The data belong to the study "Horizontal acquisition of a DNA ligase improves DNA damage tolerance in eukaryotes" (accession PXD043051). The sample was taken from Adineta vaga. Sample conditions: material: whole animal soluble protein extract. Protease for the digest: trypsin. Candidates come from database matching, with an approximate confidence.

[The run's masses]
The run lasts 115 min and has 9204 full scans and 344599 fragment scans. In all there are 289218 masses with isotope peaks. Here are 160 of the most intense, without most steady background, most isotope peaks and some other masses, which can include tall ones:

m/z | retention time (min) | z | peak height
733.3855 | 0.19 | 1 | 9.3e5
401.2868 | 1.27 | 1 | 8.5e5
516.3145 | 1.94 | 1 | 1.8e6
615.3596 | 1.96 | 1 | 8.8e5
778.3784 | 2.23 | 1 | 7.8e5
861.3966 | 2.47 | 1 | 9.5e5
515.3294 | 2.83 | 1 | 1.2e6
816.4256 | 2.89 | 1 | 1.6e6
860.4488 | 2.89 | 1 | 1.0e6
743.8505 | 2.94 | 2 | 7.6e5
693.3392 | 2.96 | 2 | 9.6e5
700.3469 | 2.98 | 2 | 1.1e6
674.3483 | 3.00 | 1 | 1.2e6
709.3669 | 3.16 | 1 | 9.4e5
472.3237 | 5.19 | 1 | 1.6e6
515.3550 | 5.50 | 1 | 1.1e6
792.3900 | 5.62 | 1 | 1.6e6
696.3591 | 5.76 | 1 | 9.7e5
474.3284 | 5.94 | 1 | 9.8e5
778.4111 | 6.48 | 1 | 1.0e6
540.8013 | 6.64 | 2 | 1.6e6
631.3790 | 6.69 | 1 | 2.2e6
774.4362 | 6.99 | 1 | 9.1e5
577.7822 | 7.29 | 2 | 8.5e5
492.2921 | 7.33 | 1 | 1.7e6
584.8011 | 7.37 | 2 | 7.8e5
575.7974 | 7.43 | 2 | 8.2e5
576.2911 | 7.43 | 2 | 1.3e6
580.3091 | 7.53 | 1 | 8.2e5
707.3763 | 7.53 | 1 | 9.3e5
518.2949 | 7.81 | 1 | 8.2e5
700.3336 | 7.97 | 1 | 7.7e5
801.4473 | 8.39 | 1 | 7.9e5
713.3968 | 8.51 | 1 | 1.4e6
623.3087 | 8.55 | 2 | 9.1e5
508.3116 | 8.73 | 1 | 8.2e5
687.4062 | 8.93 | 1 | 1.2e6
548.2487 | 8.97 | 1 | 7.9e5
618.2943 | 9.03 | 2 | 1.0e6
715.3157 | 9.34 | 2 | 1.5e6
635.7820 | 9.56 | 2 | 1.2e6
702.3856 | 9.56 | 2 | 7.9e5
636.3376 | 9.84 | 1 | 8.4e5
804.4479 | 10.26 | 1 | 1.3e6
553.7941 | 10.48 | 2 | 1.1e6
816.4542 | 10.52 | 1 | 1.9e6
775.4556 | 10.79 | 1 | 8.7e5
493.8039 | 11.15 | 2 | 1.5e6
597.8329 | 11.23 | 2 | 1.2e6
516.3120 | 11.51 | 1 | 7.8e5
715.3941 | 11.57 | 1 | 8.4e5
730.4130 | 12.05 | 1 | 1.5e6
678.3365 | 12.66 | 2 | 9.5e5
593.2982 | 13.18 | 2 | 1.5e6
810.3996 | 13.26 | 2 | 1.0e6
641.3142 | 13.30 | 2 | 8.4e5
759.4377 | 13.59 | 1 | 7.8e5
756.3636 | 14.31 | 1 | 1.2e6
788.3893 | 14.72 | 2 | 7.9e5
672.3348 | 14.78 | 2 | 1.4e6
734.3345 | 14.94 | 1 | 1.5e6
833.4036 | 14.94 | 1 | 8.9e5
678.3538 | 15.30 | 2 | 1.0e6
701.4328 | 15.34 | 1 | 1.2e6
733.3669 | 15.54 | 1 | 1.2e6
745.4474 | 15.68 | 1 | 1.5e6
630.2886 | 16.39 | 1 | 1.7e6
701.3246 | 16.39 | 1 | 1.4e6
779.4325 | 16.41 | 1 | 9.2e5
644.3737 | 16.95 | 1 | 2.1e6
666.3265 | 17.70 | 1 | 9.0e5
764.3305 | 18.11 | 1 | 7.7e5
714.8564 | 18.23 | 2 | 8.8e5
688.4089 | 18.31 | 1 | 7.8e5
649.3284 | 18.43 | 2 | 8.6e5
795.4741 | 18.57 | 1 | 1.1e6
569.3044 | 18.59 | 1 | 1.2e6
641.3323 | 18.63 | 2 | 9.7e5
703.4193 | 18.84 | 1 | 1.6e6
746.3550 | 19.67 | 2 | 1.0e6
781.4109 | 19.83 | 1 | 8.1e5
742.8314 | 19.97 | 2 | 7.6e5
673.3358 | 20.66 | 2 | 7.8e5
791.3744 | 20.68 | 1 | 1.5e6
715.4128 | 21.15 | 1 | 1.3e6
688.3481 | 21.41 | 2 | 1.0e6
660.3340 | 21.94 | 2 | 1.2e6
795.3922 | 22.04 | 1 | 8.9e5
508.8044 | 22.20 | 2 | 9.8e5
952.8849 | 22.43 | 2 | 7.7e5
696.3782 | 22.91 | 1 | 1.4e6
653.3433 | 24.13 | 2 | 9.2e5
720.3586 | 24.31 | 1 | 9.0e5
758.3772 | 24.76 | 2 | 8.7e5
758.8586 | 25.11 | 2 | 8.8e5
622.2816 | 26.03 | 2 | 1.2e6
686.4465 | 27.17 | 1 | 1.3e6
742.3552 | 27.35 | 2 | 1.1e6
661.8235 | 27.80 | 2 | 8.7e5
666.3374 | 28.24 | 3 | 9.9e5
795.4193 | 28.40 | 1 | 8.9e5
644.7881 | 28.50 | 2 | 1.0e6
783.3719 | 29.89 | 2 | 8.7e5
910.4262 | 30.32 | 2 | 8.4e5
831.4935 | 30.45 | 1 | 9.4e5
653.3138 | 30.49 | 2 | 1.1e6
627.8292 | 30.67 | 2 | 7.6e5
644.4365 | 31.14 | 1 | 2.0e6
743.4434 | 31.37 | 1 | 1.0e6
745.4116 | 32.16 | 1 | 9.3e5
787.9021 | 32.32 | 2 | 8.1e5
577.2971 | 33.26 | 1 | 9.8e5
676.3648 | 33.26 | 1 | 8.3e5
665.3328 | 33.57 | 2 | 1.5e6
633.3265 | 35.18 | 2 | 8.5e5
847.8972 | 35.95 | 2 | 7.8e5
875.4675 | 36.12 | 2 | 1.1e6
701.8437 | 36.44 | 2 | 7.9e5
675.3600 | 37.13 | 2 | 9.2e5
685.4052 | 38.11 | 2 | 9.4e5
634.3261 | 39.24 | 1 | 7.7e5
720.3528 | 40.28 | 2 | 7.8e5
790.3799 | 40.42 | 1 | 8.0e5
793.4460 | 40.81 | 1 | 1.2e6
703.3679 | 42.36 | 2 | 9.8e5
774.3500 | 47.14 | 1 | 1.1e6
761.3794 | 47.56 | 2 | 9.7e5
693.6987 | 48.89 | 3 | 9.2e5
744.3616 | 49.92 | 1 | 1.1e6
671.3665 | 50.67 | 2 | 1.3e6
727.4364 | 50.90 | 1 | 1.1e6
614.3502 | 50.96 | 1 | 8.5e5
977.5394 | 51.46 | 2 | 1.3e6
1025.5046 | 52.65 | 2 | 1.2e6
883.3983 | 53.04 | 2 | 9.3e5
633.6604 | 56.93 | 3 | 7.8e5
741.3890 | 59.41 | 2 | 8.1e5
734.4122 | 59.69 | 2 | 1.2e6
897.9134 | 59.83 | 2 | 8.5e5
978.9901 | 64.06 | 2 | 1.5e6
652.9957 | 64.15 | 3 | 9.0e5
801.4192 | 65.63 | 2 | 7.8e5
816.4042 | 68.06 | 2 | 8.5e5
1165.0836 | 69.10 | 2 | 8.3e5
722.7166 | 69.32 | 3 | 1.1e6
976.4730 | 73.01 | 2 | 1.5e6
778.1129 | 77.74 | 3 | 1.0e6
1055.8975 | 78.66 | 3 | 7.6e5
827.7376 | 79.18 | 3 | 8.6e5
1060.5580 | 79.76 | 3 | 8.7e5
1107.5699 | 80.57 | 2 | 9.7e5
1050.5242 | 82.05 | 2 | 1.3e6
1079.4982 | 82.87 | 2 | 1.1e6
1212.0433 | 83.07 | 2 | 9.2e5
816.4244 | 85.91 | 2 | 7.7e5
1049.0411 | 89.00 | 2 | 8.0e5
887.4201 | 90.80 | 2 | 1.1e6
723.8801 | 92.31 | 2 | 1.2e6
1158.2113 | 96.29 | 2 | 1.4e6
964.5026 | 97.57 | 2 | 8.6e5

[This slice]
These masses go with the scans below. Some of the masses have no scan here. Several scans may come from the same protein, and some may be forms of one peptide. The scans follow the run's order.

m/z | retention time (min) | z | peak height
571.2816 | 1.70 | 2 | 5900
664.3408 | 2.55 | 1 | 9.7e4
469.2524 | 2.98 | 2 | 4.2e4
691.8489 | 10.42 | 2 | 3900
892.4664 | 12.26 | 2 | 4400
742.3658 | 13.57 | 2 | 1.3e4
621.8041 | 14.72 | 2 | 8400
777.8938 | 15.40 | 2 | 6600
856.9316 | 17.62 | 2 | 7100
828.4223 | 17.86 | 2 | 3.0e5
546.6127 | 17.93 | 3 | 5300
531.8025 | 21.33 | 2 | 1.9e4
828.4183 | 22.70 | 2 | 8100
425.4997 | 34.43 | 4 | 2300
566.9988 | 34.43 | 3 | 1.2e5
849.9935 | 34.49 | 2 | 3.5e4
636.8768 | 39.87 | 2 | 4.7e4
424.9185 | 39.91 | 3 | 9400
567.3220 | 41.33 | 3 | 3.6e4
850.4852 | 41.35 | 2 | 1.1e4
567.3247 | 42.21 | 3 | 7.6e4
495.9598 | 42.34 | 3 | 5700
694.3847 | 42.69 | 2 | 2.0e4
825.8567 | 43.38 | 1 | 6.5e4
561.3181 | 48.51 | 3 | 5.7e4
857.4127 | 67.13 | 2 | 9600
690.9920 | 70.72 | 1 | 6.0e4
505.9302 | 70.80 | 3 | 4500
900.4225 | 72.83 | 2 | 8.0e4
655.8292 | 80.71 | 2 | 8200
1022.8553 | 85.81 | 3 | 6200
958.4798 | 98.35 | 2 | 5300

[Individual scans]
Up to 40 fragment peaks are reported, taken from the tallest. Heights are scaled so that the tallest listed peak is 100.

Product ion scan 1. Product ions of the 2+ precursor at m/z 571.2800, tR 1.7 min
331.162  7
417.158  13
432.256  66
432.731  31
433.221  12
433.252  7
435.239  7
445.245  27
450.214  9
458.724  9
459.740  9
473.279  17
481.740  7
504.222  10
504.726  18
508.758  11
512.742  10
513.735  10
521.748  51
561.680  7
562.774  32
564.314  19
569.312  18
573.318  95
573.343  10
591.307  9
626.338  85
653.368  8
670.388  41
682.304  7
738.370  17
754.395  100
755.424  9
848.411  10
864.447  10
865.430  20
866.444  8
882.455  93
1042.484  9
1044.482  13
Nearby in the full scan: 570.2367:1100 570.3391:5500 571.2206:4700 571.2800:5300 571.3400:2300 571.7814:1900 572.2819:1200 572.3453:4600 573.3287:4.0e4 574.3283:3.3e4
Annotation:
y7: 754.395
y8: 882.455
y6: 626.338
y4: 432.256
y9 2+: 521.748
y8-NH3: 865.430
y5: 569.312
int(C(cam)QQ): 417.158
y8-NH3 2+: 433.221
y9-H2O 2+: 512.742
y8-H2O: 864.447
y9: 1042.484
Assignment: VC(cam)QQGHGSIR, probability 99%
Protein: Small ribosomal subunit protein uS9 (EDS130_LOCUS13499, A0A814EYM3, Adineta ricciae)

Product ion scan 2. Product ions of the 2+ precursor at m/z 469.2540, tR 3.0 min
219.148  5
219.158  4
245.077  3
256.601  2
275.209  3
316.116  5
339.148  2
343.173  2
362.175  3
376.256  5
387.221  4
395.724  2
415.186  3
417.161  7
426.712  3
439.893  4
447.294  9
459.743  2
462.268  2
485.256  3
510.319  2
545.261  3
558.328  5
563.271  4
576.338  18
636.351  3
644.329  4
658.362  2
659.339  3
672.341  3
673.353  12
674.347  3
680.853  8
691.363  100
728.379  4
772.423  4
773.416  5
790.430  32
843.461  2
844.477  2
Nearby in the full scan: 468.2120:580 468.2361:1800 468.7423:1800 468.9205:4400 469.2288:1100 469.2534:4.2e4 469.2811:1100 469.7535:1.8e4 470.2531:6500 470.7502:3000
Annotation:
y6: 691.363
y7: 790.430
y5: 576.338
y6-H2O: 673.353
y4: 447.294
int(DEAT): 417.161
y7-NH3: 773.416
int(DEA): 316.116
y3: 376.256
y5-H2O: 558.328
a2: 219.148
y7-H2O: 772.423
y2: 275.209
y6-NH3: 674.347
int(DE): 245.077
int(VDEA): 415.186
b3: 362.175
y7 2+: 395.724
Assignment: FVDEATKK, probability 99%
Protein: a variant or close relative of Small ribosomal subunit protein uS9 (EDS130_LOCUS13499, A0A814EYM3, Adineta ricciae)

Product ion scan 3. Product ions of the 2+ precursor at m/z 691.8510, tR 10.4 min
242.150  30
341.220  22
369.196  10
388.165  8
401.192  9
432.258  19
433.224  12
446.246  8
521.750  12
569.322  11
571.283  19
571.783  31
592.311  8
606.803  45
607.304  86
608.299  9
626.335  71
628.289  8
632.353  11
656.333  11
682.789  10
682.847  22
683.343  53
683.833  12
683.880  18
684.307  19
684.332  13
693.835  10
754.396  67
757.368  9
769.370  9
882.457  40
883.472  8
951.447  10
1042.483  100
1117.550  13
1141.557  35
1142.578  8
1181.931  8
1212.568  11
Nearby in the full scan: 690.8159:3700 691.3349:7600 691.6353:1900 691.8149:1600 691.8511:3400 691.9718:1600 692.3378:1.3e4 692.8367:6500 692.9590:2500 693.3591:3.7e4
Against scan 1, this peptide measures about 241.14 Da heavier. Recurring here: scan 1's y4, y5, y6, y7, y8, y9 and y9 2+.
Annotation:
y9: 1042.483
y6: 626.335
y7: 754.396
precursor-NH3 2+: 683.343
y11 2+: 606.803
y8: 882.457
y10: 1141.557
b3: 242.150
precursor-H2O 2+: 682.847
b4: 341.220
y4: 432.258
y10 2+: 571.283
y8-NH3 2+: 433.224
y9 2+: 521.750
y5: 569.322
y12 2+: 656.333
b9: 951.447
b7: 757.368
int(VC(cam)Q): 388.165
Assignment: AVAVC(cam)QQGHGSIR, probability 99%
Protein: Small ribosomal subunit protein uS9 (EDS130_LOCUS13499, A0A814EYM3, Adineta ricciae)

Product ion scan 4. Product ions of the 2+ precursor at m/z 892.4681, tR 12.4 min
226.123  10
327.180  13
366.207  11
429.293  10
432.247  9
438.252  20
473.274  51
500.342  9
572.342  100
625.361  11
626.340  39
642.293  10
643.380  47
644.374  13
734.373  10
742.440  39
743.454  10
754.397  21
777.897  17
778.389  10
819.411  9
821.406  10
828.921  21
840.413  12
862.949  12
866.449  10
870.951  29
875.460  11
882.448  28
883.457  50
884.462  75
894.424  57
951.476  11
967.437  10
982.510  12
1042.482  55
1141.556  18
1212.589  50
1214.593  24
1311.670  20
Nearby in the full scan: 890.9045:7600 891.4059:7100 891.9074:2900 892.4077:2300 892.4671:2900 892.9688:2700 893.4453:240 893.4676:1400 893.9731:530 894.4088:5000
Against scan 3, the neutral mass is about 401.23 Da heavier. The peaks in common include that scan's y6, y7, y8, y9 and y10. Shifted by that mass: scan 3's b3 to 643.380 (b7 here), b4 to 742.440 (b8 here).
Annotation:
b6: 572.342
b9-H2O: 884.462
y9: 1042.482
b5: 473.274
y11: 1212.589
precursor-H2O 2+: 883.457
b7: 643.380
b8: 742.440
y6: 626.340
y8: 882.448
y7: 754.397
y12: 1311.670
y10: 1141.556
y15 2+: 777.897
b7-H2O: 625.361
y16-H2O 2+: 819.411
Assignment: KTATAVAVC(cam)QQGHGSIR, probability 99%
Protein: Small ribosomal subunit protein uS9 (EDS130_LOCUS13499, A0A814EYM3, Adineta ricciae)

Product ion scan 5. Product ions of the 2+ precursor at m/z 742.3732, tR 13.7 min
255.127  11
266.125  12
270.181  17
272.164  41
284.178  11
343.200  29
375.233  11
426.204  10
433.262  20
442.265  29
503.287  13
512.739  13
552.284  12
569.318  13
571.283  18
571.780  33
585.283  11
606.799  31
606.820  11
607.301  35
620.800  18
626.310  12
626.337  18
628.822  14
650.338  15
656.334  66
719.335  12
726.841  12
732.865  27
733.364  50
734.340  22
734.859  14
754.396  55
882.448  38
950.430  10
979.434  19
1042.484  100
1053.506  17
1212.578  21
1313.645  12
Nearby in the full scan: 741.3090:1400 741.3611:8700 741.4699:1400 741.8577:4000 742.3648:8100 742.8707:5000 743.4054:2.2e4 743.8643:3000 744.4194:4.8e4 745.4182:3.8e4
Relative to scan 3, this peptide measures about 101.04 Da heavier. Recurring here: that scan's y5, y6, y7, y8, y9, y10 2+, y11 2+ and y12 2+. Shifted by that mass: that scan's b3 to 343.200 (b4 here), b4 to 442.265 (b5 here).
Annotation:
y9: 1042.484
y12 2+: 656.334
y7: 754.396
precursor-H2O 2+: 733.364
b3: 272.164
y8: 882.448
y11 2+ M+1: 607.301
y11 2+: 606.799
b5: 442.265
b4: 343.200
y11: 1212.578
y6: 626.337
y10 2+: 571.283
int(VAV): 270.181
y5: 569.318
y9-H2O 2+: 512.739
y5-NH3: 552.284
y3: 375.233
Assignment: TAVAVC(cam)QQGHGSIR, probability 99%
Protein: Small ribosomal subunit protein uS9 (EDS130_LOCUS13499, A0A814EYM3, Adineta ricciae)

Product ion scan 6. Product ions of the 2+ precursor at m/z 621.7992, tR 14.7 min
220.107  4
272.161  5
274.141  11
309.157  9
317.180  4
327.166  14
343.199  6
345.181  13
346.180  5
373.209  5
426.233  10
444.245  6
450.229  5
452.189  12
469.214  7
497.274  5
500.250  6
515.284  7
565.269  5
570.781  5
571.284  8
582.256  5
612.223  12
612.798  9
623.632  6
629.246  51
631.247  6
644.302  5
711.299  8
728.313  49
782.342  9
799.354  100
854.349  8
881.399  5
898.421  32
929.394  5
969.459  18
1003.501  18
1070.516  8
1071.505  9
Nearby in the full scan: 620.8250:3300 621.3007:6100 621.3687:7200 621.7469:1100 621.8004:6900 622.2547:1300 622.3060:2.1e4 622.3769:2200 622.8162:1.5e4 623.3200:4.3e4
Annotation:
y7: 799.354
y5: 629.246
y6: 728.313
y8: 898.421
y9: 969.459
b4-H2O: 327.166
b4: 345.181
y5-NH3: 612.223
y4-NH3: 452.189
b3: 274.141
b5-H2O: 426.233
precursor-H2O 2+: 612.798
y10: 1070.516
y11 2+: 571.284
y6-NH3: 711.299
b6: 515.284
y4: 469.214
b5: 444.245
int(ATAV): 343.199
int(TAV): 272.161
b6-H2O: 497.274
y8-NH3: 881.399
a4: 317.180
Assignment: TATAVAVC(cam)QQGH, probability 99%
Protein: Small ribosomal subunit protein uS9 (EDS130_LOCUS13499, A0A814EYM3, Adineta ricciae)

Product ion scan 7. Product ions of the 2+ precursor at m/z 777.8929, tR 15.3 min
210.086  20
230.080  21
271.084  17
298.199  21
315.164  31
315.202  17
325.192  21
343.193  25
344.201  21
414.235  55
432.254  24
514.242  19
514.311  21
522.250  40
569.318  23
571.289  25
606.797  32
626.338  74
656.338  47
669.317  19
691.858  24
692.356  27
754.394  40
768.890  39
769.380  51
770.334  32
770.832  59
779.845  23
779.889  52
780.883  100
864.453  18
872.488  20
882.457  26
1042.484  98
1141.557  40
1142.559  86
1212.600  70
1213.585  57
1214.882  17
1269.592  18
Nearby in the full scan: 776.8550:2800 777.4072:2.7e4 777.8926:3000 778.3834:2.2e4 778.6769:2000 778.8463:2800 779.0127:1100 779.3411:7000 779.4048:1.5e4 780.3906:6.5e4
Relative to scan 5, the neutral mass is about 71.04 Da heavier. Shared peaks include scan 5's y6, y7, y8, y9, y10 2+, y11, y11 2+ and y12 2+. Moved by the same mass: that scan's b4 to 414.235 (b5 here).
Annotation:
y9: 1042.484
y6: 626.338
y11: 1212.600
b5: 414.235
precursor-NH3 2+: 769.380
y12 2+: 656.338
y7: 754.394
y10: 1141.557
precursor-H2O 2+: 768.890
y11 2+: 606.797
y13 2+ M+1: 692.356
y8: 882.457
b4: 343.193
y10 2+: 571.289
y13 2+: 691.858
y4: 432.254
y5: 569.318
b4-H2O: 325.192
y8-H2O: 864.453
a4: 315.202
Assignment: ATAVAVC(cam)QQGHGSIR, probability 99%
Protein: Small ribosomal subunit protein uS9 (EDS130_LOCUS13499, A0A814EYM3, Adineta ricciae)

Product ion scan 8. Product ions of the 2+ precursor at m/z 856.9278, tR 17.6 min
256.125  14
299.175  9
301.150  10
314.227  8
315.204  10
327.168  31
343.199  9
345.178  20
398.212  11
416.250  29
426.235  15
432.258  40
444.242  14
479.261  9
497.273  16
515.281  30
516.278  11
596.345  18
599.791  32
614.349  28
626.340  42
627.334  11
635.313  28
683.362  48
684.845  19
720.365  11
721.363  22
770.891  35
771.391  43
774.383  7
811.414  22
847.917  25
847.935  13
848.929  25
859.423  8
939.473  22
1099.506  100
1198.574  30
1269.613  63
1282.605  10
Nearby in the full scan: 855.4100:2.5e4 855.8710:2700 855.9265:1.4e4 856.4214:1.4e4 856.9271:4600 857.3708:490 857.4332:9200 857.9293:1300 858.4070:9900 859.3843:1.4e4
Relative to scan 6, this peptide measures about 470.26 Da heavier. Shared peaks include that scan's b4, b5 and b6. Moved by the same mass: that scan's y4 to 939.473 (y8 here), y5 to 1099.506 (y9 here), y6 to 1198.574 (y10 here), y7 to 1269.613 (y11 here).
Annotation:
y9: 1099.506
y11: 1269.613
y6: 683.362
y14 2+ M+1: 771.391
y5: 626.340
y4: 432.258
y14 2+: 770.891
y10 2+: 599.791
b4-H2O: 327.168
b6: 515.281
y10: 1198.574
a5: 416.250
b7: 614.349
y11 2+: 635.313
precursor-H2O 2+: 847.917
y8: 939.473
y7: 811.414
b4: 345.178
y12 2+: 684.845
b7-H2O: 596.345
b6-H2O: 497.273
b5-H2O: 426.235
b5: 444.242
b3-H2O: 256.125
y13 2+: 720.365
int(ATAV): 343.199
b8: 774.383
Assignment: TATAVAVC(cam)QQGH(cam)GSIR, probability 75%
Protein: Small ribosomal subunit protein uS9 (EDS130_LOCUS13499, A0A814EYM3, Adineta ricciae), if the peptide is right

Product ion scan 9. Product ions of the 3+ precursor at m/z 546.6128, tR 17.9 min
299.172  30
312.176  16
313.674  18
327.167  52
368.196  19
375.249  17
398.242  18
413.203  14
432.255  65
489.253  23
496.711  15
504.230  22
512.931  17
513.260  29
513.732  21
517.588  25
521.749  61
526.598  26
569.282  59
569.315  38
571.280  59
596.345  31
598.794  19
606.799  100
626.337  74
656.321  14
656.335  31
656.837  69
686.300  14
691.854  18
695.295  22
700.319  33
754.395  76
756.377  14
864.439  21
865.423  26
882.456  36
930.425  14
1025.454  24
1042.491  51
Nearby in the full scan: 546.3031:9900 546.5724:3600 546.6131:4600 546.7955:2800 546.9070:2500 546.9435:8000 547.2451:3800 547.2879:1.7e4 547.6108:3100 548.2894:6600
Annotation:
y11 2+: 606.799
y7: 754.395
y6: 626.337
y4: 432.255
y9 2+: 521.749
y10 2+: 571.280
b4: 327.167
y9: 1042.491
y5: 569.315
y8: 882.456
y12 2+: 656.335
b7: 596.345
a4: 299.172
y8-NH3: 865.423
y9-NH3: 1025.454
y8-H2O: 864.439
y13 2+: 691.854
y6 2+: 313.674
b8: 756.377
Assignment: T(-h2o)ATAVAVC(cam)QQGHGSIR, probability 45%; else TAT(-h2o)AVAVC(cam)QQGHGSIR, probability 45%
The fragments leave the site open.
Protein: Small ribosomal subunit protein uS9 (EDS130_LOCUS13499, A0A814EYM3, Adineta ricciae)

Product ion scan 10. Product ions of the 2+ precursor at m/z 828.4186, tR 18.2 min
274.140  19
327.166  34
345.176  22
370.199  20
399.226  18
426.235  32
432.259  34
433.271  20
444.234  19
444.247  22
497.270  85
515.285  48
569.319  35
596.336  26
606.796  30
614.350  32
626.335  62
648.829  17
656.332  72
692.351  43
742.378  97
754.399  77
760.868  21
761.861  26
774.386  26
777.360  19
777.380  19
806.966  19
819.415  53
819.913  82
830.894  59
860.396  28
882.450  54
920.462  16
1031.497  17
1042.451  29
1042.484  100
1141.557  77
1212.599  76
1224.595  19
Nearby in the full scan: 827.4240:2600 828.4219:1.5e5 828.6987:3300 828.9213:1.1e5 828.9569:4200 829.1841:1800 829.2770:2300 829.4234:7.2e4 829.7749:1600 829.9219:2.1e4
Against scan 7, this peptide measures about 101.05 Da heavier. Recurring here: scan 7's y6, y7, y8, y9, y10, y11, y11 2+ and y12 2+. Moved by the same mass, divided by the ion's charge: that scan's b4 to 444.247 (b5 here), b5 to 515.285 (b6 here), y13 2+ to 742.378 (y14 2+ here).
Annotation:
y9: 1042.484
y14 2+: 742.378
b6-H2O: 497.270
precursor-NH3 2+: 819.913
y7: 754.399
y10: 1141.557
y11: 1212.599
y12 2+: 656.332
y6: 626.335
y8: 882.450
precursor-H2O 2+: 819.415
b6: 515.285
y5: 569.319
b4-H2O: 327.166
y4: 432.259
b5-H2O: 426.235
b7: 614.350
y11 2+: 606.796
b8: 774.386
b7-H2O: 596.336
b4: 345.176
b5: 444.247
b12: 1224.595
b3: 274.140
Assignment: TATAVAVC(cam)QQGHGSIR, probability 99%
Protein: Small ribosomal subunit protein uS9 (EDS130_LOCUS13499, A0A814EYM3, Adineta ricciae)

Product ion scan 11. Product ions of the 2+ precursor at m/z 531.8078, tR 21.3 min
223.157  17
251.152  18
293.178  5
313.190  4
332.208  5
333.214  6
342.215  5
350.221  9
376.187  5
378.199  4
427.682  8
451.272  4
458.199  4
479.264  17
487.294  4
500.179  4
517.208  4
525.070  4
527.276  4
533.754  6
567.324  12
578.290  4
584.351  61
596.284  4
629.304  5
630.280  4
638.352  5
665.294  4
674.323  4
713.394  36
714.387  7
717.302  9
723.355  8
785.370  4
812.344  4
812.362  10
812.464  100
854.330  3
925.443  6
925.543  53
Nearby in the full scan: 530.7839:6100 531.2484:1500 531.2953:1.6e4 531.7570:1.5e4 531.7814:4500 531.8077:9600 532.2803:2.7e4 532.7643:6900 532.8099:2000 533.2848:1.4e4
Annotation:
y7: 812.464
y5: 584.351
y8: 925.543
y6: 713.394
b2: 251.152
a2: 223.157
b4: 479.264
y5-NH3: 567.324
b3: 350.221
b3-H2O: 332.208
y3-NH3: 342.215
int(QAL): 313.190
y4: 487.294
Assignment: HLVEPQALR, probability 99%
Protein: Small ribosomal subunit protein uS9 (EDS130_LOCUS13499, A0A814EYM3, Adineta ricciae)

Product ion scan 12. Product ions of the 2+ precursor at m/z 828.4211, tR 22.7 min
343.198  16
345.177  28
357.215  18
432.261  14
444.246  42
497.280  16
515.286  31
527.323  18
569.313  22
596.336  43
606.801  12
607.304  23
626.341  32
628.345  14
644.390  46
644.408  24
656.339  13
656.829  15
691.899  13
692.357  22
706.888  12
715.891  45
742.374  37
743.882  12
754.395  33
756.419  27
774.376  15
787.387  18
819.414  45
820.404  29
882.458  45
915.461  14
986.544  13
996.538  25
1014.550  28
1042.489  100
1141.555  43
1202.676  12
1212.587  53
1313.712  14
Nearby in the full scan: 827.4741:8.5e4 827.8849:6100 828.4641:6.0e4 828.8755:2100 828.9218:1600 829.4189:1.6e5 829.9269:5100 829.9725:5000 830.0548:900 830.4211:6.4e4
The same precursor as scan 10, but 5 min later. The peaks in common include that scan's y7, y8, y9, y10, y11, y11 2+, y12 2+ and y14 2+.
Annotation:
y9: 1042.489
y11: 1212.587
precursor-H2O 2+: 819.414
y8: 882.458
b7-H2O: 596.336
y10: 1141.555
b5: 444.246
y14 2+: 742.374
y7: 754.395
y6: 626.341
b6: 515.286
b4: 345.177
y5: 569.313
int(ATAV): 343.198
b6-H2O: 497.280
b8: 774.376
y4: 432.261
y12 2+: 656.339
y11 2+: 606.801
Assignment: TATAVAVC(cam)QQGHGSIR, probability 99%
Protein: Small ribosomal subunit protein uS9 (EDS130_LOCUS13499, A0A814EYM3, Adineta ricciae)

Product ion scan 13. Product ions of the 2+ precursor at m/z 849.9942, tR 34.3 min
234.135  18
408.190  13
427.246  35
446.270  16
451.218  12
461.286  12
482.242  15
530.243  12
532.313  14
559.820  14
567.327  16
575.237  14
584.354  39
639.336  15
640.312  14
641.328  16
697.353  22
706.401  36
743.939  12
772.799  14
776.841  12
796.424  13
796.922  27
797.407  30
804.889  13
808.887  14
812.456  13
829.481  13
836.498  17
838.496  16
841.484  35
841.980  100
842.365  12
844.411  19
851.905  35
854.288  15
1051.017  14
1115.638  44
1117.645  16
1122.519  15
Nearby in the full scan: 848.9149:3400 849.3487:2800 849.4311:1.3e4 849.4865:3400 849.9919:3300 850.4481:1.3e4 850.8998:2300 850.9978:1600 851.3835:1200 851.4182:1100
Compared with scan 11, the neutral mass is about 636.37 Da heavier. Recurring here: scan 11's y5 and y7. Shifted by that mass: that scan's b4 to 1115.638 (b10 here).
Annotation:
b10: 1115.638
y5: 584.354
b13 2+: 706.401
precursor-NH3 2+: 841.484
b4: 427.246
y5-NH3: 567.327
y7: 812.456
Assignment: VNGRPLHLVEPQALR, probability 90%
Protein: Small ribosomal subunit protein uS9 (EDS130_LOCUS13499, A0A814EYM3, Adineta ricciae)

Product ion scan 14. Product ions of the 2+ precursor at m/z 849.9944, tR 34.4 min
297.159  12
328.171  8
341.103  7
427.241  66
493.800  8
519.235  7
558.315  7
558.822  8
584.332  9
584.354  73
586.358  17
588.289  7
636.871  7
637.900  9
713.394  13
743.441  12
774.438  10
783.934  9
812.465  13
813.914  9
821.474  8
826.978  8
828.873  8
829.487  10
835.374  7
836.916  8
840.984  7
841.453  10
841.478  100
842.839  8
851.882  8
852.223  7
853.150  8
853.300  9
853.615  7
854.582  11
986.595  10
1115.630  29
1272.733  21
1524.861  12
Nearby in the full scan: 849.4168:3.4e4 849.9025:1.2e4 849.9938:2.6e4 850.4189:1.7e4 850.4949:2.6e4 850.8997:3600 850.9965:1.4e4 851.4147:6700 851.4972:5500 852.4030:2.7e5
The same precursor as scan 13 and at about the same time. Recurring here: that scan's b4, b10, y5 and y7.
Annotation:
precursor-NH3 2+: 841.478
y5: 584.354
b4: 427.241
b10: 1115.630
y11: 1272.733
y7: 812.465
y6: 713.394
y13 2+: 743.441
b14: 1524.861
b7: 774.438
b9: 986.595
b10 2+ M+1: 558.822
int(NGR): 328.171
b9 2+: 493.800
precursor-H2O 2+: 840.984
b10 2+: 558.315
y11 2+: 636.871
Assignment: VNGRPLHLVEPQALR, probability 99%
Protein: Small ribosomal subunit protein uS9 (EDS130_LOCUS13499, A0A814EYM3, Adineta ricciae)

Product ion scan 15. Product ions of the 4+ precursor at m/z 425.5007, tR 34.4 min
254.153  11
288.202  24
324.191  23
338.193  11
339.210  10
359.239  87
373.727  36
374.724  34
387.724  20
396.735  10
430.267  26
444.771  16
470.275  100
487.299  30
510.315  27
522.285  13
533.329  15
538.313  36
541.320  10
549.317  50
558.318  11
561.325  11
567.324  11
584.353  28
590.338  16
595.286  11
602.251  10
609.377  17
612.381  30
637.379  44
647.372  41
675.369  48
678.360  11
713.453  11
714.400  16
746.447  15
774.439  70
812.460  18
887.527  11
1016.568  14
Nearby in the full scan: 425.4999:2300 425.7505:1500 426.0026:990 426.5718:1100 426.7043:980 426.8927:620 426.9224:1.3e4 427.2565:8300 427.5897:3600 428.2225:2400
The same neutral mass as scan 14, at another charge and at about the same time. The peaks in common include that scan's b7, b10 2+, y5 and y7.
Annotation:
y4-NH3: 470.275
y3: 359.239
b7: 774.439
b10-H2O 2+: 549.317
b6: 637.379
y4: 487.299
y5: 584.353
y2: 288.202
b7 2+: 387.724
y7: 812.460
a7: 746.447
b10 2+: 558.318
b8: 887.527
y5-NH3: 567.324
Assignment: VNGRPLHLVEPQALR, probability 99%
Protein: Small ribosomal subunit protein uS9 (EDS130_LOCUS13499, A0A814EYM3, Adineta ricciae)

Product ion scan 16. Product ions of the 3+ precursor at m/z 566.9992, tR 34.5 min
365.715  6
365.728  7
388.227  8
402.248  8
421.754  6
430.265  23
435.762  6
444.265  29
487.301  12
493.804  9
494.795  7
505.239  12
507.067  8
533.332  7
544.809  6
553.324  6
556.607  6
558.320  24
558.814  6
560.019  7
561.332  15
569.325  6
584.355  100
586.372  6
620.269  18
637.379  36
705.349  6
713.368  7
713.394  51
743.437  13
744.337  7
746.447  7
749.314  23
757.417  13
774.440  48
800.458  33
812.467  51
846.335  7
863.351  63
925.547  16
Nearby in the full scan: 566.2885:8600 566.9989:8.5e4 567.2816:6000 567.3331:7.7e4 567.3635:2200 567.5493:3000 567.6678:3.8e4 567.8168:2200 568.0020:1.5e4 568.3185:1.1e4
The same neutral mass as scan 14, at another charge and at about the same time. The peaks in common include that scan's b7, b9 2+, b10 2+, y5, y6, y7 and y13 2+.
Annotation:
y5: 584.355
y6: 713.394
y7: 812.467
b7: 774.440
b6: 637.379
y14 2+: 800.458
b8 2+: 444.265
b10 2+: 558.320
y8: 925.547
b7-NH3: 757.417
y13 2+: 743.437
y4: 487.301
b9 2+: 493.804
a7: 746.447
Assignment: VNGRPLHLVEPQALR, probability 99%
Protein: Small ribosomal subunit protein uS9 (EDS130_LOCUS13499, A0A814EYM3, Adineta ricciae)

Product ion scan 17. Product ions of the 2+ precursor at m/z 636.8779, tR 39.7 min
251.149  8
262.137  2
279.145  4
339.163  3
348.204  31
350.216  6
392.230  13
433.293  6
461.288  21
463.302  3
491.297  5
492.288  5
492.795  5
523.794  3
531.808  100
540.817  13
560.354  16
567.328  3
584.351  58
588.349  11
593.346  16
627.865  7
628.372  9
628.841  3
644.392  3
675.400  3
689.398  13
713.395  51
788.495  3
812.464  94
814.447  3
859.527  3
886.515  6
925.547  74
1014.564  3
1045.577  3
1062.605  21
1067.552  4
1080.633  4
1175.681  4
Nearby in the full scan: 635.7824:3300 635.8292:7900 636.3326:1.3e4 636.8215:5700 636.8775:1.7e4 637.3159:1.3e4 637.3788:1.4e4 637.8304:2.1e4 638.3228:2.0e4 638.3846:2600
Compared with scan 11, the neutral mass is about 210.14 Da heavier. Shared peaks include scan 11's y5, y6, y7 and y8. Shifted by that mass: scan 11's b2 to 461.288 (b4 here), b3 to 560.354 (b5 here), b4 to 689.398 (b6 here).
Annotation:
y9 2+: 531.808
y7: 812.464
y8: 925.547
y5: 584.351
y6: 713.395
b3: 348.204
y9: 1062.605
b4: 461.288
b5: 560.354
b6: 689.398
b10-H2O 2+: 540.817
y10 2+: 588.349
precursor-H2O 2+ M+1: 628.372
int(LH): 251.149
precursor-H2O 2+: 627.865
a4: 433.293
y10: 1175.681
y5-NH3: 567.328
y9-NH3: 1045.577
int(LHLV): 463.302
Assignment: PLHLVEPQALR, probability 99%
Protein: Small ribosomal subunit protein uS9 (EDS130_LOCUS13499, A0A814EYM3, Adineta ricciae)

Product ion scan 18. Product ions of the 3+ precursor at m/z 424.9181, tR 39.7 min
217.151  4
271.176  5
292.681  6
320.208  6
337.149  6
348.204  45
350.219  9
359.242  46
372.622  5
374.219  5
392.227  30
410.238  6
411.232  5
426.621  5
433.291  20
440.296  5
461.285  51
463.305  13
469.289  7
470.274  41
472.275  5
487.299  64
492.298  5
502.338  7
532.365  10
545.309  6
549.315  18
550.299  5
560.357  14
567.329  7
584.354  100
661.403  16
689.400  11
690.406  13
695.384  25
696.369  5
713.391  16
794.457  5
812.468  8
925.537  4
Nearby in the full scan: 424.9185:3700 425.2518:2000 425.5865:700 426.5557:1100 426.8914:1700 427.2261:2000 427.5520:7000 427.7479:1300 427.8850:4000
Same neutral mass as scan 17, at another charge and at about the same time. Recurring here: scan 17's b3, b4, b5, b6, y5, y6, y7 and y8.
Annotation:
y5: 584.354
y4: 487.299
b4: 461.285
y3: 359.242
b3: 348.204
y4-NH3: 470.274
y6-H2O: 695.384
a4: 433.291
a6: 661.403
y6: 713.391
b5: 560.357
int(LHLV): 463.305
b6: 689.400
a5: 532.365
int(HLV): 350.219
y7: 812.468
y5-NH3: 567.329
y4-H2O: 469.289
y5 2+: 292.681
a3: 320.208
int(PQAL): 410.238
y2-NH3: 271.176
y7-H2O: 794.457
y6-NH3: 696.369
y8: 925.537
Assignment: PLHLVEPQALR, probability 99%
Protein: Small ribosomal subunit protein uS9 (EDS130_LOCUS13499, A0A814EYM3, Adineta ricciae)

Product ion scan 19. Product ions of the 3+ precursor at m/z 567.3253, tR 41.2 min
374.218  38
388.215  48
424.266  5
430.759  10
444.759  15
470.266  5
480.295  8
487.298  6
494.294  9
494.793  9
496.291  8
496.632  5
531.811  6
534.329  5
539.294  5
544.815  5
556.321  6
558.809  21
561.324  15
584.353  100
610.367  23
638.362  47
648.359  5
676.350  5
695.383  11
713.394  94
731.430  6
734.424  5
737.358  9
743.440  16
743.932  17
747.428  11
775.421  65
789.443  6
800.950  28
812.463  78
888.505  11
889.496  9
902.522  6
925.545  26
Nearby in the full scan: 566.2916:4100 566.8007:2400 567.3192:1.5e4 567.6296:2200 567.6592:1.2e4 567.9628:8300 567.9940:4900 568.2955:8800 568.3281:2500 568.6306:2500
Compared with scan 16, this peptide measures about 0.98 Da heavier. The peaks in common include that scan's y4, y5, y6, y7, y8 and y13 2+. Shifted by that mass, divided by the ion's charge: scan 16's b6 to 638.362, b7 to 775.421, b8 2+ to 444.759, b9 2+ to 494.294, b10 2+ to 558.809.
Annotation:
y5: 584.353
y6: 713.394
y7: 812.463
b7: 775.421
b7 2+: 388.215
b6: 638.362
y14 2+: 800.950
y8: 925.545
a6: 610.367
b10 2+: 558.809
y13 2+: 743.440
precursor-H2O 3+: 561.324
b8 2+: 444.759
b8: 888.505
a7: 747.428
y6-H2O: 695.383
b9 2+ M+1: 494.793
b9 2+: 494.294
y4: 487.298
y9 2+: 531.811
int(GRPL): 424.266
y13-H2O 2+: 734.424
Assignment: VN(deam)GRPLHLVEPQALR, probability 90%
Protein: Small ribosomal subunit protein uS9 (EDS130_LOCUS13499, A0A814EYM3, Adineta ricciae)

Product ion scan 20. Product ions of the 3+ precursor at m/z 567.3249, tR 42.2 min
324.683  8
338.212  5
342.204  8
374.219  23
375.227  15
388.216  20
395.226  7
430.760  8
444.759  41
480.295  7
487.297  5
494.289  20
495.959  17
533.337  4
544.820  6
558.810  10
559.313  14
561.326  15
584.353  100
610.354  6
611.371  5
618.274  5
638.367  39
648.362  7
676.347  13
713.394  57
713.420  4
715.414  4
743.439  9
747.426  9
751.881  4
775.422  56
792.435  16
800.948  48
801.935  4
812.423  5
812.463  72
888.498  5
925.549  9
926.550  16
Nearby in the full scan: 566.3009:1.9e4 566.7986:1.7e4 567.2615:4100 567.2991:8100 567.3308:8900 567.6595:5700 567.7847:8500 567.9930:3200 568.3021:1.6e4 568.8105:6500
The same precursor as scan 19. The peaks in common include scan 19's b10 2+, y4, y5, y6, y7, y8, y13 2+ and y14 2+.
Annotation:
y5: 584.353
y7: 812.463
y6: 713.394
b7: 775.422
y14 2+: 800.948
b8 2+: 444.759
b6: 638.367
b9 2+: 494.289
b7 2+: 388.216
y13 3+: 495.959
y14-NH3 2+: 792.435
precursor-H2O 3+: 561.326
b10 2+ M+1: 559.313
b10 2+: 558.810
y8: 925.549
a7: 747.426
y13 2+: 743.439
int(LVE): 342.204
b8: 888.498
y4: 487.297
Assignment: VN(deam)GRPLHLVEPQALR, probability 95%
Protein: Small ribosomal subunit protein uS9 (EDS130_LOCUS13499, A0A814EYM3, Adineta ricciae)

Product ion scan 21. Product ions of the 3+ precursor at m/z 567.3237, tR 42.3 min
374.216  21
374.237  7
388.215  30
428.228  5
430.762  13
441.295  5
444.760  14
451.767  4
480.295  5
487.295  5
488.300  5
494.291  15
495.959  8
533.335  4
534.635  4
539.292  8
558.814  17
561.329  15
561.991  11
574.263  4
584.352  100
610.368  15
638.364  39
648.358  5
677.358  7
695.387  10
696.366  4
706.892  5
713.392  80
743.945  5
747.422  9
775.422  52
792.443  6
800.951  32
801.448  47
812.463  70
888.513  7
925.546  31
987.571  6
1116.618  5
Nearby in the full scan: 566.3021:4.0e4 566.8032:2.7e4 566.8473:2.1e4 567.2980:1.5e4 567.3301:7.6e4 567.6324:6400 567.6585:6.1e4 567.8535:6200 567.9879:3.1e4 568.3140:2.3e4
The same precursor as scan 20 and at about the same time. Shared peaks include scan 20's b10 2+, y4, y5, y6, y7, y8, y13 3+ and y14 2+.
Annotation:
y5: 584.352
y6: 713.392
y7: 812.463
b7: 775.422
y14 2+ M+1: 801.448
b6: 638.364
y14 2+: 800.951
y8: 925.546
b7 2+: 388.215
b10 2+: 558.814
a6: 610.368
b9 2+: 494.291
precursor-H2O 3+: 561.329
b8 2+: 444.760
y6-H2O: 695.387
y13 3+: 495.959
b8: 888.513
y14-NH3 2+: 792.443
b9: 987.571
b10: 1116.618
b13 2+: 706.892
y4: 487.295
b4: 428.228
y6-NH3: 696.366
Assignment: VN(deam)GRPLHLVEPQALR, probability 95%
Protein: Small ribosomal subunit protein uS9 (EDS130_LOCUS13499, A0A814EYM3, Adineta ricciae)

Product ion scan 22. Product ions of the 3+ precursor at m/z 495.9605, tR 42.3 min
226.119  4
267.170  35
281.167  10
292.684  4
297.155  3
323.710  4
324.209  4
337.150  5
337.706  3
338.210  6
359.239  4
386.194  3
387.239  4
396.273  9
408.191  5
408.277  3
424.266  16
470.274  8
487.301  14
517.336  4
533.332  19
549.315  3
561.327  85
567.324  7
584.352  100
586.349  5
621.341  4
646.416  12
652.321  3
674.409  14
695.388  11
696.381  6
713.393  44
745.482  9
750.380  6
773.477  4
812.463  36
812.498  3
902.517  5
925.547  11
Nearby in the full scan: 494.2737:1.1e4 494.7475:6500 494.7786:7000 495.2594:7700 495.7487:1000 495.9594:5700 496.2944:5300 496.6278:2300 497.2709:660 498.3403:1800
Relative to scan 15, this peptide measures about 213.11 Da lighter. The peaks in common include that scan's y3, y4, y5 and y7. Moved by the same mass, divided by the ion's charge: that scan's b6 to 424.266 (b4 here), b7 to 561.327 (b5 here), b7 2+ to 281.167 (b5 2+ here), b8 to 674.409 (b6 here).
Annotation:
y5: 584.352
b5: 561.327
y6: 713.393
y7: 812.463
a5: 533.332
b4: 424.266
b6: 674.409
y4: 487.301
a6: 646.416
y8: 925.547
y6-H2O: 695.388
b5 2+: 281.167
a7: 745.482
a4: 396.273
y4-NH3: 470.274
y5-NH3: 567.324
b8: 902.517
b7: 773.477
int(PQ): 226.119
b7 2+: 387.239
y3: 359.239
y5 2+: 292.684
b6 2+: 337.706
int(PQA): 297.155
Assignment: GRPLHLVEPQALR, probability 99%
Protein: Small ribosomal subunit protein uS9 (EDS130_LOCUS13499, A0A814EYM3, Adineta ricciae)

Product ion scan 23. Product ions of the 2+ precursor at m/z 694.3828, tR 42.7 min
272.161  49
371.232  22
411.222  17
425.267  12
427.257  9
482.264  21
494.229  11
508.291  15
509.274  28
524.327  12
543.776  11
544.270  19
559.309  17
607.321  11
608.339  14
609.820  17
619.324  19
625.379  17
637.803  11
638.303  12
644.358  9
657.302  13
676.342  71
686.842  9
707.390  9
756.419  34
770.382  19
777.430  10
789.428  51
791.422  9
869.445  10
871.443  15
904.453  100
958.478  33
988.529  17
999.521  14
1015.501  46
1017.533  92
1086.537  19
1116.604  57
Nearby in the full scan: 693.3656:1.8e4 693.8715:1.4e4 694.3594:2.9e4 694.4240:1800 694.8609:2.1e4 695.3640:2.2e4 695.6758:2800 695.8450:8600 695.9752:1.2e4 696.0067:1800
Annotation:
y8: 904.453
y9: 1017.533
y6: 676.342
y10: 1116.604
y7: 789.428
b3: 272.161
y9 2+: 509.274
b4: 371.232
y4: 482.264
y5: 619.324
y3: 411.222
y11 2+: 608.339
y9-H2O: 999.521
int(VVID): 427.257
Assignment: TAVVIDIGHAYTK, probability 99%
Protein: Actin-related protein 10 (EDS130_LOCUS5893, A0A813UD48, Adineta ricciae)

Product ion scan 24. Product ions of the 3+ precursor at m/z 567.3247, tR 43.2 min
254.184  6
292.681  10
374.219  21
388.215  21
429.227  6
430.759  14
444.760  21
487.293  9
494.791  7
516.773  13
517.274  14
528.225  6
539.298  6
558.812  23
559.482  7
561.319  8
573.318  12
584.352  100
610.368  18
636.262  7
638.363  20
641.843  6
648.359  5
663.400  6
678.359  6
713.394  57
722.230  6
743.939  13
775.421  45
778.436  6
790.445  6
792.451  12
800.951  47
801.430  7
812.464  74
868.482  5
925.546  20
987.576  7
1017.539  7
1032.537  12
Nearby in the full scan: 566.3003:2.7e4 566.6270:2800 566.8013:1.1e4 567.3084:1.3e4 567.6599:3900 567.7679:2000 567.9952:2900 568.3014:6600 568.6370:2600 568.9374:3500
The same precursor as scan 20. The peaks in common include that scan's b7 2+, b8 2+, b10 2+, y5, y6, y7, y8 and y14 2+.
Annotation:
y5: 584.352
y7: 812.464
y6: 713.394
y14 2+: 800.951
b7: 775.421
b10 2+: 558.812
b8 2+: 444.760
b7 2+: 388.215
y8: 925.546
b6: 638.363
a6: 610.368
y5 2+: 292.681
precursor-H2O 3+: 561.319
b9: 987.576
Assignment: VN(deam)GRPLHLVEPQALR, probability 90%
Protein: Small ribosomal subunit protein uS9 (EDS130_LOCUS13499, A0A814EYM3, Adineta ricciae)

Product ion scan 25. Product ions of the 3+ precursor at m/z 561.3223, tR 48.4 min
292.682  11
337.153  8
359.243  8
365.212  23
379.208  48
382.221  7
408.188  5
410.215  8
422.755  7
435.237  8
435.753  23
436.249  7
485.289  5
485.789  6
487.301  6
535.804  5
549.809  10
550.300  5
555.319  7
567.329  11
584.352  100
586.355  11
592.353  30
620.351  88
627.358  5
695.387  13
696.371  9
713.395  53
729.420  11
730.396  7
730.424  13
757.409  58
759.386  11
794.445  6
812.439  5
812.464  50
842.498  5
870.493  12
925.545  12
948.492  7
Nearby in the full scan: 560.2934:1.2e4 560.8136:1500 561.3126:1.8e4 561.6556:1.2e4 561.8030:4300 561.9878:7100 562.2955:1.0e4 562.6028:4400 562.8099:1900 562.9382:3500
Against scan 15, the neutral mass is about 17.03 Da lighter. The peaks in common include scan 15's y3, y4, y5 and y7. Shifted by that mass, divided by the ion's charge: scan 15's b6 to 620.351, b7 to 757.409, b7 2+ to 379.208, b8 to 870.493, b10 2+ to 549.809.
Annotation:
y5: 584.352
b6: 620.351
b7: 757.409
y6: 713.395
y7: 812.464
b7 2+: 379.208
b8 2+: 435.753
y6-H2O: 695.387
y8: 925.545
b8: 870.493
y5 2+: 292.682
a7: 729.420
y5-NH3: 567.329
b10 2+: 549.809
y6-NH3: 696.371
y3: 359.243
b4: 410.215
precursor-H2O 3+: 555.319
a4: 382.221
y4: 487.301
b9 2+ M+1: 485.789
y7-H2O: 794.445
a8: 842.498
b9 2+: 485.289
Assignment: VN(-nh3)GRPLHLVEPQALR, probability 70%
Protein: Small ribosomal subunit protein uS9 (EDS130_LOCUS13499, A0A814EYM3, Adineta ricciae), if the peptide is right

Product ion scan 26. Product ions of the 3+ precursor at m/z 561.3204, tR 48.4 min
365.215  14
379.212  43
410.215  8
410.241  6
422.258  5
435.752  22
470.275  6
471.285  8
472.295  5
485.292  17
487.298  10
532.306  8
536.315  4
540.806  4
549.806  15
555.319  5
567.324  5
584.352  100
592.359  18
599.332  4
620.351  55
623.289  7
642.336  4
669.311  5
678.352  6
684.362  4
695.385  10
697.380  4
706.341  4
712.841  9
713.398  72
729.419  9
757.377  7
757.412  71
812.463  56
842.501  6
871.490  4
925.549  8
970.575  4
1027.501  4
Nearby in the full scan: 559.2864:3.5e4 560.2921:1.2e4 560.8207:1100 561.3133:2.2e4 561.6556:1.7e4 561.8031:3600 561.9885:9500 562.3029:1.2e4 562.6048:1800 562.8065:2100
Compared with scan 15, the neutral mass is about 17.03 Da lighter. Shared peaks include scan 15's y4, y5 and y7. Moved by the same mass, divided by the ion's charge: that scan's b6 to 620.351, b7 to 757.412, b7 2+ to 379.212, b10 2+ to 549.806.
Annotation:
y5: 584.352
y6: 713.398
b7: 757.412
y7: 812.463
b6: 620.351
b7 2+: 379.212
b8 2+: 435.752
a6: 592.359
b9 2+: 485.292
b10 2+: 549.806
y6-H2O: 695.385
y4: 487.298
a7: 729.419
y8: 925.549
b4: 410.215
y4-NH3: 470.275
int(PQAL): 410.241
precursor-H2O 3+: 555.319
y5-NH3: 567.324
b10-H2O 2+: 540.806
Assignment: VN(-nh3)GRPLHLVEPQALR, probability 70%
Protein: Small ribosomal subunit protein uS9 (EDS130_LOCUS13499, A0A814EYM3, Adineta ricciae), if the peptide is right

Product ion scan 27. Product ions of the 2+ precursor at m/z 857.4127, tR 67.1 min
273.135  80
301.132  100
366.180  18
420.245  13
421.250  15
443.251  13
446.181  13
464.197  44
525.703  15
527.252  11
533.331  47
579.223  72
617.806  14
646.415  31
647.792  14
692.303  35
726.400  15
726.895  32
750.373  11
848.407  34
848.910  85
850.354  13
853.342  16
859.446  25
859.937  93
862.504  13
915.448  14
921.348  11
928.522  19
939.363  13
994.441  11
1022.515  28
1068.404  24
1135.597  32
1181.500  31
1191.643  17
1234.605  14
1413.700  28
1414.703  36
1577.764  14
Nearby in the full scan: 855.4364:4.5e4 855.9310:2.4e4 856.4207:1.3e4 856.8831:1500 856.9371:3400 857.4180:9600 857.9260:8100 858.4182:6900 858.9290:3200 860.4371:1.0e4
Annotation:
b2: 301.132
precursor-NH3 2+: 848.910
a2: 273.135
b4: 579.223
y5: 533.331
b3: 464.197
y12 M+1: 1414.703
b5: 692.303
precursor-H2O 2+: 848.407
y10: 1135.597
b9: 1181.500
y6: 646.415
y12: 1413.700
y9: 1022.515
b8: 1068.404
b8-H2O 2+: 525.703
b10 2+: 647.792
b7: 939.363
y8: 862.504
b3-H2O: 446.181
y4: 420.245
int(SEIL): 443.251
b7-H2O: 921.348
Assignment: HYYDLC(cam)SEILSSVK, probability 99%
Protein: Conserved oligomeric Golgi complex subunit 2 (EDS130_LOCUS19852, A0A814P2K1, Adineta ricciae)

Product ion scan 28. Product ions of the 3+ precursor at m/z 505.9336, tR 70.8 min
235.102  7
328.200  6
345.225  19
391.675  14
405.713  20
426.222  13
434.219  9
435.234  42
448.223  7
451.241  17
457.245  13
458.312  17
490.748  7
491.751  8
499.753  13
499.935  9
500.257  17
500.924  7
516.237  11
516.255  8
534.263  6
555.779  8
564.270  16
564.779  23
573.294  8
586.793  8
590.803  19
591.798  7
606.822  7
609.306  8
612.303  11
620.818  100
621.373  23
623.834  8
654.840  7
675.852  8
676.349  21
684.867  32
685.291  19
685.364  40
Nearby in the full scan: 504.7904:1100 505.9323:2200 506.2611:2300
Annotation:
y10 2+: 620.818
y11 2+ M+1: 685.364
y11 2+: 684.867
y5: 621.373
y11-NH3 2+: 676.349
b5: 685.291
y3: 345.225
precursor-NH3 3+: 500.257
y4: 458.312
y9 2+: 564.270
b6 2+: 391.675
y8 2+: 499.753
y10-NH3 2+: 612.303
precursor-H2O 3+: 499.935
y11-H2O 2+: 675.852
y8-H2O 2+: 490.748
b7 2+: 448.223
y3-NH3: 328.200
Assignment: FKLEEPIYLLGR and a calcium ion in place of two protons (+37.947 Da), position not fixed by the fragments, probability 90%
Protein: Small ribosomal subunit protein uS9 (EDS130_LOCUS13499, A0A814EYM3, Adineta ricciae)

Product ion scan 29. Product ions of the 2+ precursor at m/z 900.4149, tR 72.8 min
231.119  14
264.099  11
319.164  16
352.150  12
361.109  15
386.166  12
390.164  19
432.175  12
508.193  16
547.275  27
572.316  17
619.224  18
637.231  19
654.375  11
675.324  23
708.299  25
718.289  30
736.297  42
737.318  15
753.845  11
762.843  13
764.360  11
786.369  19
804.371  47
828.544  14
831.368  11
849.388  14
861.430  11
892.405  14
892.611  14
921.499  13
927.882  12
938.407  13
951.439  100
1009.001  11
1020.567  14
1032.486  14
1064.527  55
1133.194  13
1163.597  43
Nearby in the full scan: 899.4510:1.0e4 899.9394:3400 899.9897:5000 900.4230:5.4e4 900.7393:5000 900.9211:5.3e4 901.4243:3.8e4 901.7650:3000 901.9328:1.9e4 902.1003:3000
Annotation:
y8: 951.439
y9: 1064.527
y7: 804.371
y10: 1163.597
b6: 736.297
b6-H2O: 718.289
y5: 547.275
a6: 708.299
y6: 675.324
y7-H2O: 786.369
b5: 637.231
b5-H2O: 619.224
b4: 508.193
y3: 319.164
b7: 849.388
y13-NH3 2+: 753.845
b7-H2O: 831.368
Assignment: EFAC(cam)EVLFEQDIDGK, probability 99%
Protein: Actin-related protein 10 (EDS130_LOCUS5893, A0A813UD48, Adineta ricciae)

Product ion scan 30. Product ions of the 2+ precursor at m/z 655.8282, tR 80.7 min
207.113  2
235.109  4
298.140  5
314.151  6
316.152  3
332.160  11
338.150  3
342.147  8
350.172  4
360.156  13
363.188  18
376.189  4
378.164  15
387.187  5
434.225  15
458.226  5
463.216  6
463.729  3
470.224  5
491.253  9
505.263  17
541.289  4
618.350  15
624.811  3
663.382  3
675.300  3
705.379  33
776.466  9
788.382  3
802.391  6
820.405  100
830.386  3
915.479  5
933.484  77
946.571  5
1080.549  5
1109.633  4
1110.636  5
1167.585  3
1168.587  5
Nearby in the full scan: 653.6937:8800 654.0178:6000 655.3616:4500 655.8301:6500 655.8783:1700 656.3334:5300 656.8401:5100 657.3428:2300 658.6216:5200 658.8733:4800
Annotation:
y8: 820.405
y9: 933.484
y7: 705.379
y3: 363.188
y5: 505.263
b3: 378.164
y6: 618.350
y4: 434.225
b3-H2O: 360.156
b4: 491.253
y8-H2O: 802.391
int(SFID): 463.216
y10: 1080.549
y9-H2O: 915.479
int(DSLA): 387.187
int(IDS-H2O): 298.140
int(SF): 235.109
int(FID): 376.189
a3: 350.172
b7-H2O: 788.382
int(IDS): 316.152
b6-H2O: 675.300
y11: 1167.585
int(SF-CO): 207.113
Assignment: (ac)-TSFIDSLAASEK, probability 99%
Protein: Actin-related protein 10 (EDS130_LOCUS5893, A0A813UD48, Adineta ricciae)

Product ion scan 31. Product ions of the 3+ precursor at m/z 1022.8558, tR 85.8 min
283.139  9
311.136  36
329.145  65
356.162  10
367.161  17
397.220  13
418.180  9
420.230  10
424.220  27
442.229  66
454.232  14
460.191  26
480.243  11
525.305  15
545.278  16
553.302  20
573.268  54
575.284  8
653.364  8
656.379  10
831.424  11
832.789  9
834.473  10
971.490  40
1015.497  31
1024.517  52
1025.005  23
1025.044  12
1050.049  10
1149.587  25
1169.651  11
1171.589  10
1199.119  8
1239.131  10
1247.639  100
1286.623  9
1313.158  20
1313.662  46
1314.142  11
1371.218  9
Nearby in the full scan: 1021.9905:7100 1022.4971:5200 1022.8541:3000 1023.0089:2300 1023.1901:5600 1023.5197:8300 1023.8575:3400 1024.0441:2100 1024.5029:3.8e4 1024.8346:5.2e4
Annotation:
y24 2+: 1247.639
b4: 442.229
b3: 329.145
b5: 573.268
y25 2+ M+1: 1313.662
y9: 971.490
b3-H2O: 311.136
b4-H2O: 424.220
y22 2+: 1149.587
int(PVAEGV): 553.302
y25 2+: 1313.158
a5: 545.278
int(PVAEG): 454.232
int(PLAVQF): 656.379
y11: 1171.589
y24-NH3 2+: 1239.131
y12: 1286.623
y23 2+: 1199.119
y6: 653.364
Assignment: EAQIMPVAEGVPLAVQFDSLSC(cam)AGQAIHK, probability 90%
Protein: Actin-related protein 10 (EDS130_LOCUS5893, A0A813UD48, Adineta ricciae)

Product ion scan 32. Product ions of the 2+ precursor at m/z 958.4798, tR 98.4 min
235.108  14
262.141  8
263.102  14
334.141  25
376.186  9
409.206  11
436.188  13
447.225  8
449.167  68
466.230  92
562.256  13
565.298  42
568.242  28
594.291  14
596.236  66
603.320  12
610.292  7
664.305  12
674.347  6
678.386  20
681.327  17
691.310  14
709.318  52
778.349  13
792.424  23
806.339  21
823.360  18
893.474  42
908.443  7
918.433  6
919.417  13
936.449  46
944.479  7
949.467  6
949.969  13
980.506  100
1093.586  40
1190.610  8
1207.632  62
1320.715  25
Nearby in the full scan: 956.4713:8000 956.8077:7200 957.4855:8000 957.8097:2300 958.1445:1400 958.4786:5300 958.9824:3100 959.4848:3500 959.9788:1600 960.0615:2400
Annotation:
y9: 980.506
y4: 466.230
b4: 449.167
b5: 596.236
y11: 1207.632
b6: 709.318
b8: 936.449
y5: 565.298
y8: 893.474
y10: 1093.586
a5: 568.242
y12: 1320.715
b3: 334.141
y7: 792.424
b7-NH3: 806.339
y6: 678.386
b7: 823.360
a6: 681.327
a2: 235.108
b6-H2O: 691.310
b2: 263.102
b8-NH3: 919.417
precursor-NH3 2+: 949.969
y3: 409.206
int(DFL): 376.186
y11-NH3: 1190.610
y2: 262.141
int(ADFL): 447.225
b8-H2O: 918.433
precursor-H2O 2+: 949.467
Assignment: DFADFLNLSTNLVGFDK, probability 99%
Protein: Conserved oligomeric Golgi complex subunit 2 (EDS130_LOCUS19852, A0A814P2K1, Adineta ricciae)

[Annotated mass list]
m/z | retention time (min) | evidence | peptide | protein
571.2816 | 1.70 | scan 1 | VC(cam)QQGHGSIR | Small ribosomal subunit protein uS9 (A0A814EYM3)
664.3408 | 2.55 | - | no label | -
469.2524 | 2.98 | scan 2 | FVDEATKK | a variant or close relative of Small ribosomal subunit protein uS9 (A0A814EYM3)
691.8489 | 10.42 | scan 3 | AVAVC(cam)QQGHGSIR | Small ribosomal subunit protein uS9 (A0A814EYM3)
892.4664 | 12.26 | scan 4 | KTATAVAVC(cam)QQGHGSIR | Small ribosomal subunit protein uS9 (A0A814EYM3)
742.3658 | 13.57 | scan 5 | TAVAVC(cam)QQGHGSIR | Small ribosomal subunit protein uS9 (A0A814EYM3)
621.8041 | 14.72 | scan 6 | TATAVAVC(cam)QQGH | Small ribosomal subunit protein uS9 (A0A814EYM3)
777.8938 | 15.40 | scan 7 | ATAVAVC(cam)QQGHGSIR | Small ribosomal subunit protein uS9 (A0A814EYM3)
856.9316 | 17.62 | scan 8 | TATAVAVC(cam)QQGH(cam)GSIR (uncertain) | Small ribosomal subunit protein uS9 (A0A814EYM3), if the peptide is right
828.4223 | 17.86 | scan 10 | TATAVAVC(cam)QQGHGSIR | Small ribosomal subunit protein uS9 (A0A814EYM3)
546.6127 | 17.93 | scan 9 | T(-h2o)ATAVAVC(cam)QQGHGSIR (site uncertain) | Small ribosomal subunit protein uS9 (A0A814EYM3)
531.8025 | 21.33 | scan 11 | HLVEPQALR | Small ribosomal subunit protein uS9 (A0A814EYM3)
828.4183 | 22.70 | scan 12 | TATAVAVC(cam)QQGHGSIR | Small ribosomal subunit protein uS9 (A0A814EYM3)
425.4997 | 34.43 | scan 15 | VNGRPLHLVEPQALR | Small ribosomal subunit protein uS9 (A0A814EYM3)
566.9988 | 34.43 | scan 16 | VNGRPLHLVEPQALR | Small ribosomal subunit protein uS9 (A0A814EYM3)
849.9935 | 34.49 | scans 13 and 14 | VNGRPLHLVEPQALR | Small ribosomal subunit protein uS9 (A0A814EYM3)
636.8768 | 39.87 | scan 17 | PLHLVEPQALR | Small ribosomal subunit protein uS9 (A0A814EYM3)
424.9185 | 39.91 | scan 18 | PLHLVEPQALR | Small ribosomal subunit protein uS9 (A0A814EYM3)
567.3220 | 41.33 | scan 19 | VN(deam)GRPLHLVEPQALR | Small ribosomal subunit protein uS9 (A0A814EYM3)
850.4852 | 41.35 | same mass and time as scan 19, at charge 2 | VN(deam)GRPLHLVEPQALR | Small ribosomal subunit protein uS9 (A0A814EYM3)
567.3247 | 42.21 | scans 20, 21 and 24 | VN(deam)GRPLHLVEPQALR | Small ribosomal subunit protein uS9 (A0A814EYM3)
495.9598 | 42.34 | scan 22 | GRPLHLVEPQALR | Small ribosomal subunit protein uS9 (A0A814EYM3)
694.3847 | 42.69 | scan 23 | TAVVIDIGHAYTK | Actin-related protein 10 (A0A813UD48)
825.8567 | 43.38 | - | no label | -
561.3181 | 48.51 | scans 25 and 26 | VN(-nh3)GRPLHLVEPQALR (uncertain) | Small ribosomal subunit protein uS9 (A0A814EYM3), if the peptide is right
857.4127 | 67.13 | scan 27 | HYYDLC(cam)SEILSSVK | Conserved oligomeric Golgi complex subunit 2 (A0A814P2K1)
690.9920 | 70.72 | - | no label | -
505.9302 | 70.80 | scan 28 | FKLEEPIYLLGR, carrying a calcium ion in place of two protons (+37.947 Da) at an undetermined site | Small ribosomal subunit protein uS9 (A0A814EYM3)
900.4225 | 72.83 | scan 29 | EFAC(cam)EVLFEQDIDGK | Actin-related protein 10 (A0A813UD48)
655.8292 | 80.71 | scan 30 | (ac)-TSFIDSLAASEK | Actin-related protein 10 (A0A813UD48)
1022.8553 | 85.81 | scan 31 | EAQIMPVAEGVPLAVQFDSLSC(cam)AGQAIHK | Actin-related protein 10 (A0A813UD48)
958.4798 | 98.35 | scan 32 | DFADFLNLSTNLVGFDK | Conserved oligomeric Golgi complex subunit 2 (A0A814P2K1)

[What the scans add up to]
- Scans 1, 2, 3, 4, 5, 6, 7, 9, 10, 11, 12, 13, 14, 15, 16, 17, 18, 19, 20, 21, 22, 24 and 28: 13 peptides of Small ribosomal subunit protein uS9 (EDS130_LOCUS13499, A0A814EYM3, Adineta ricciae) or of its close relatives. Scans 8, 25 and 26 may belong here too.
- Scans 23, 29, 30 and 31: 4 peptides of Actin-related protein 10 (EDS130_LOCUS5893, A0A813UD48, Adineta ricciae). These scans cover residues 2-26, 143-171 and 256-270 of its 385 residues.
- Scans 27 and 32: 2 peptides of Conserved oligomeric Golgi complex subunit 2 (EDS130_LOCUS19852, A0A814P2K1, Adineta ricciae). These scans cover residues 891-907 and 1420-1433 of its 1512 residues.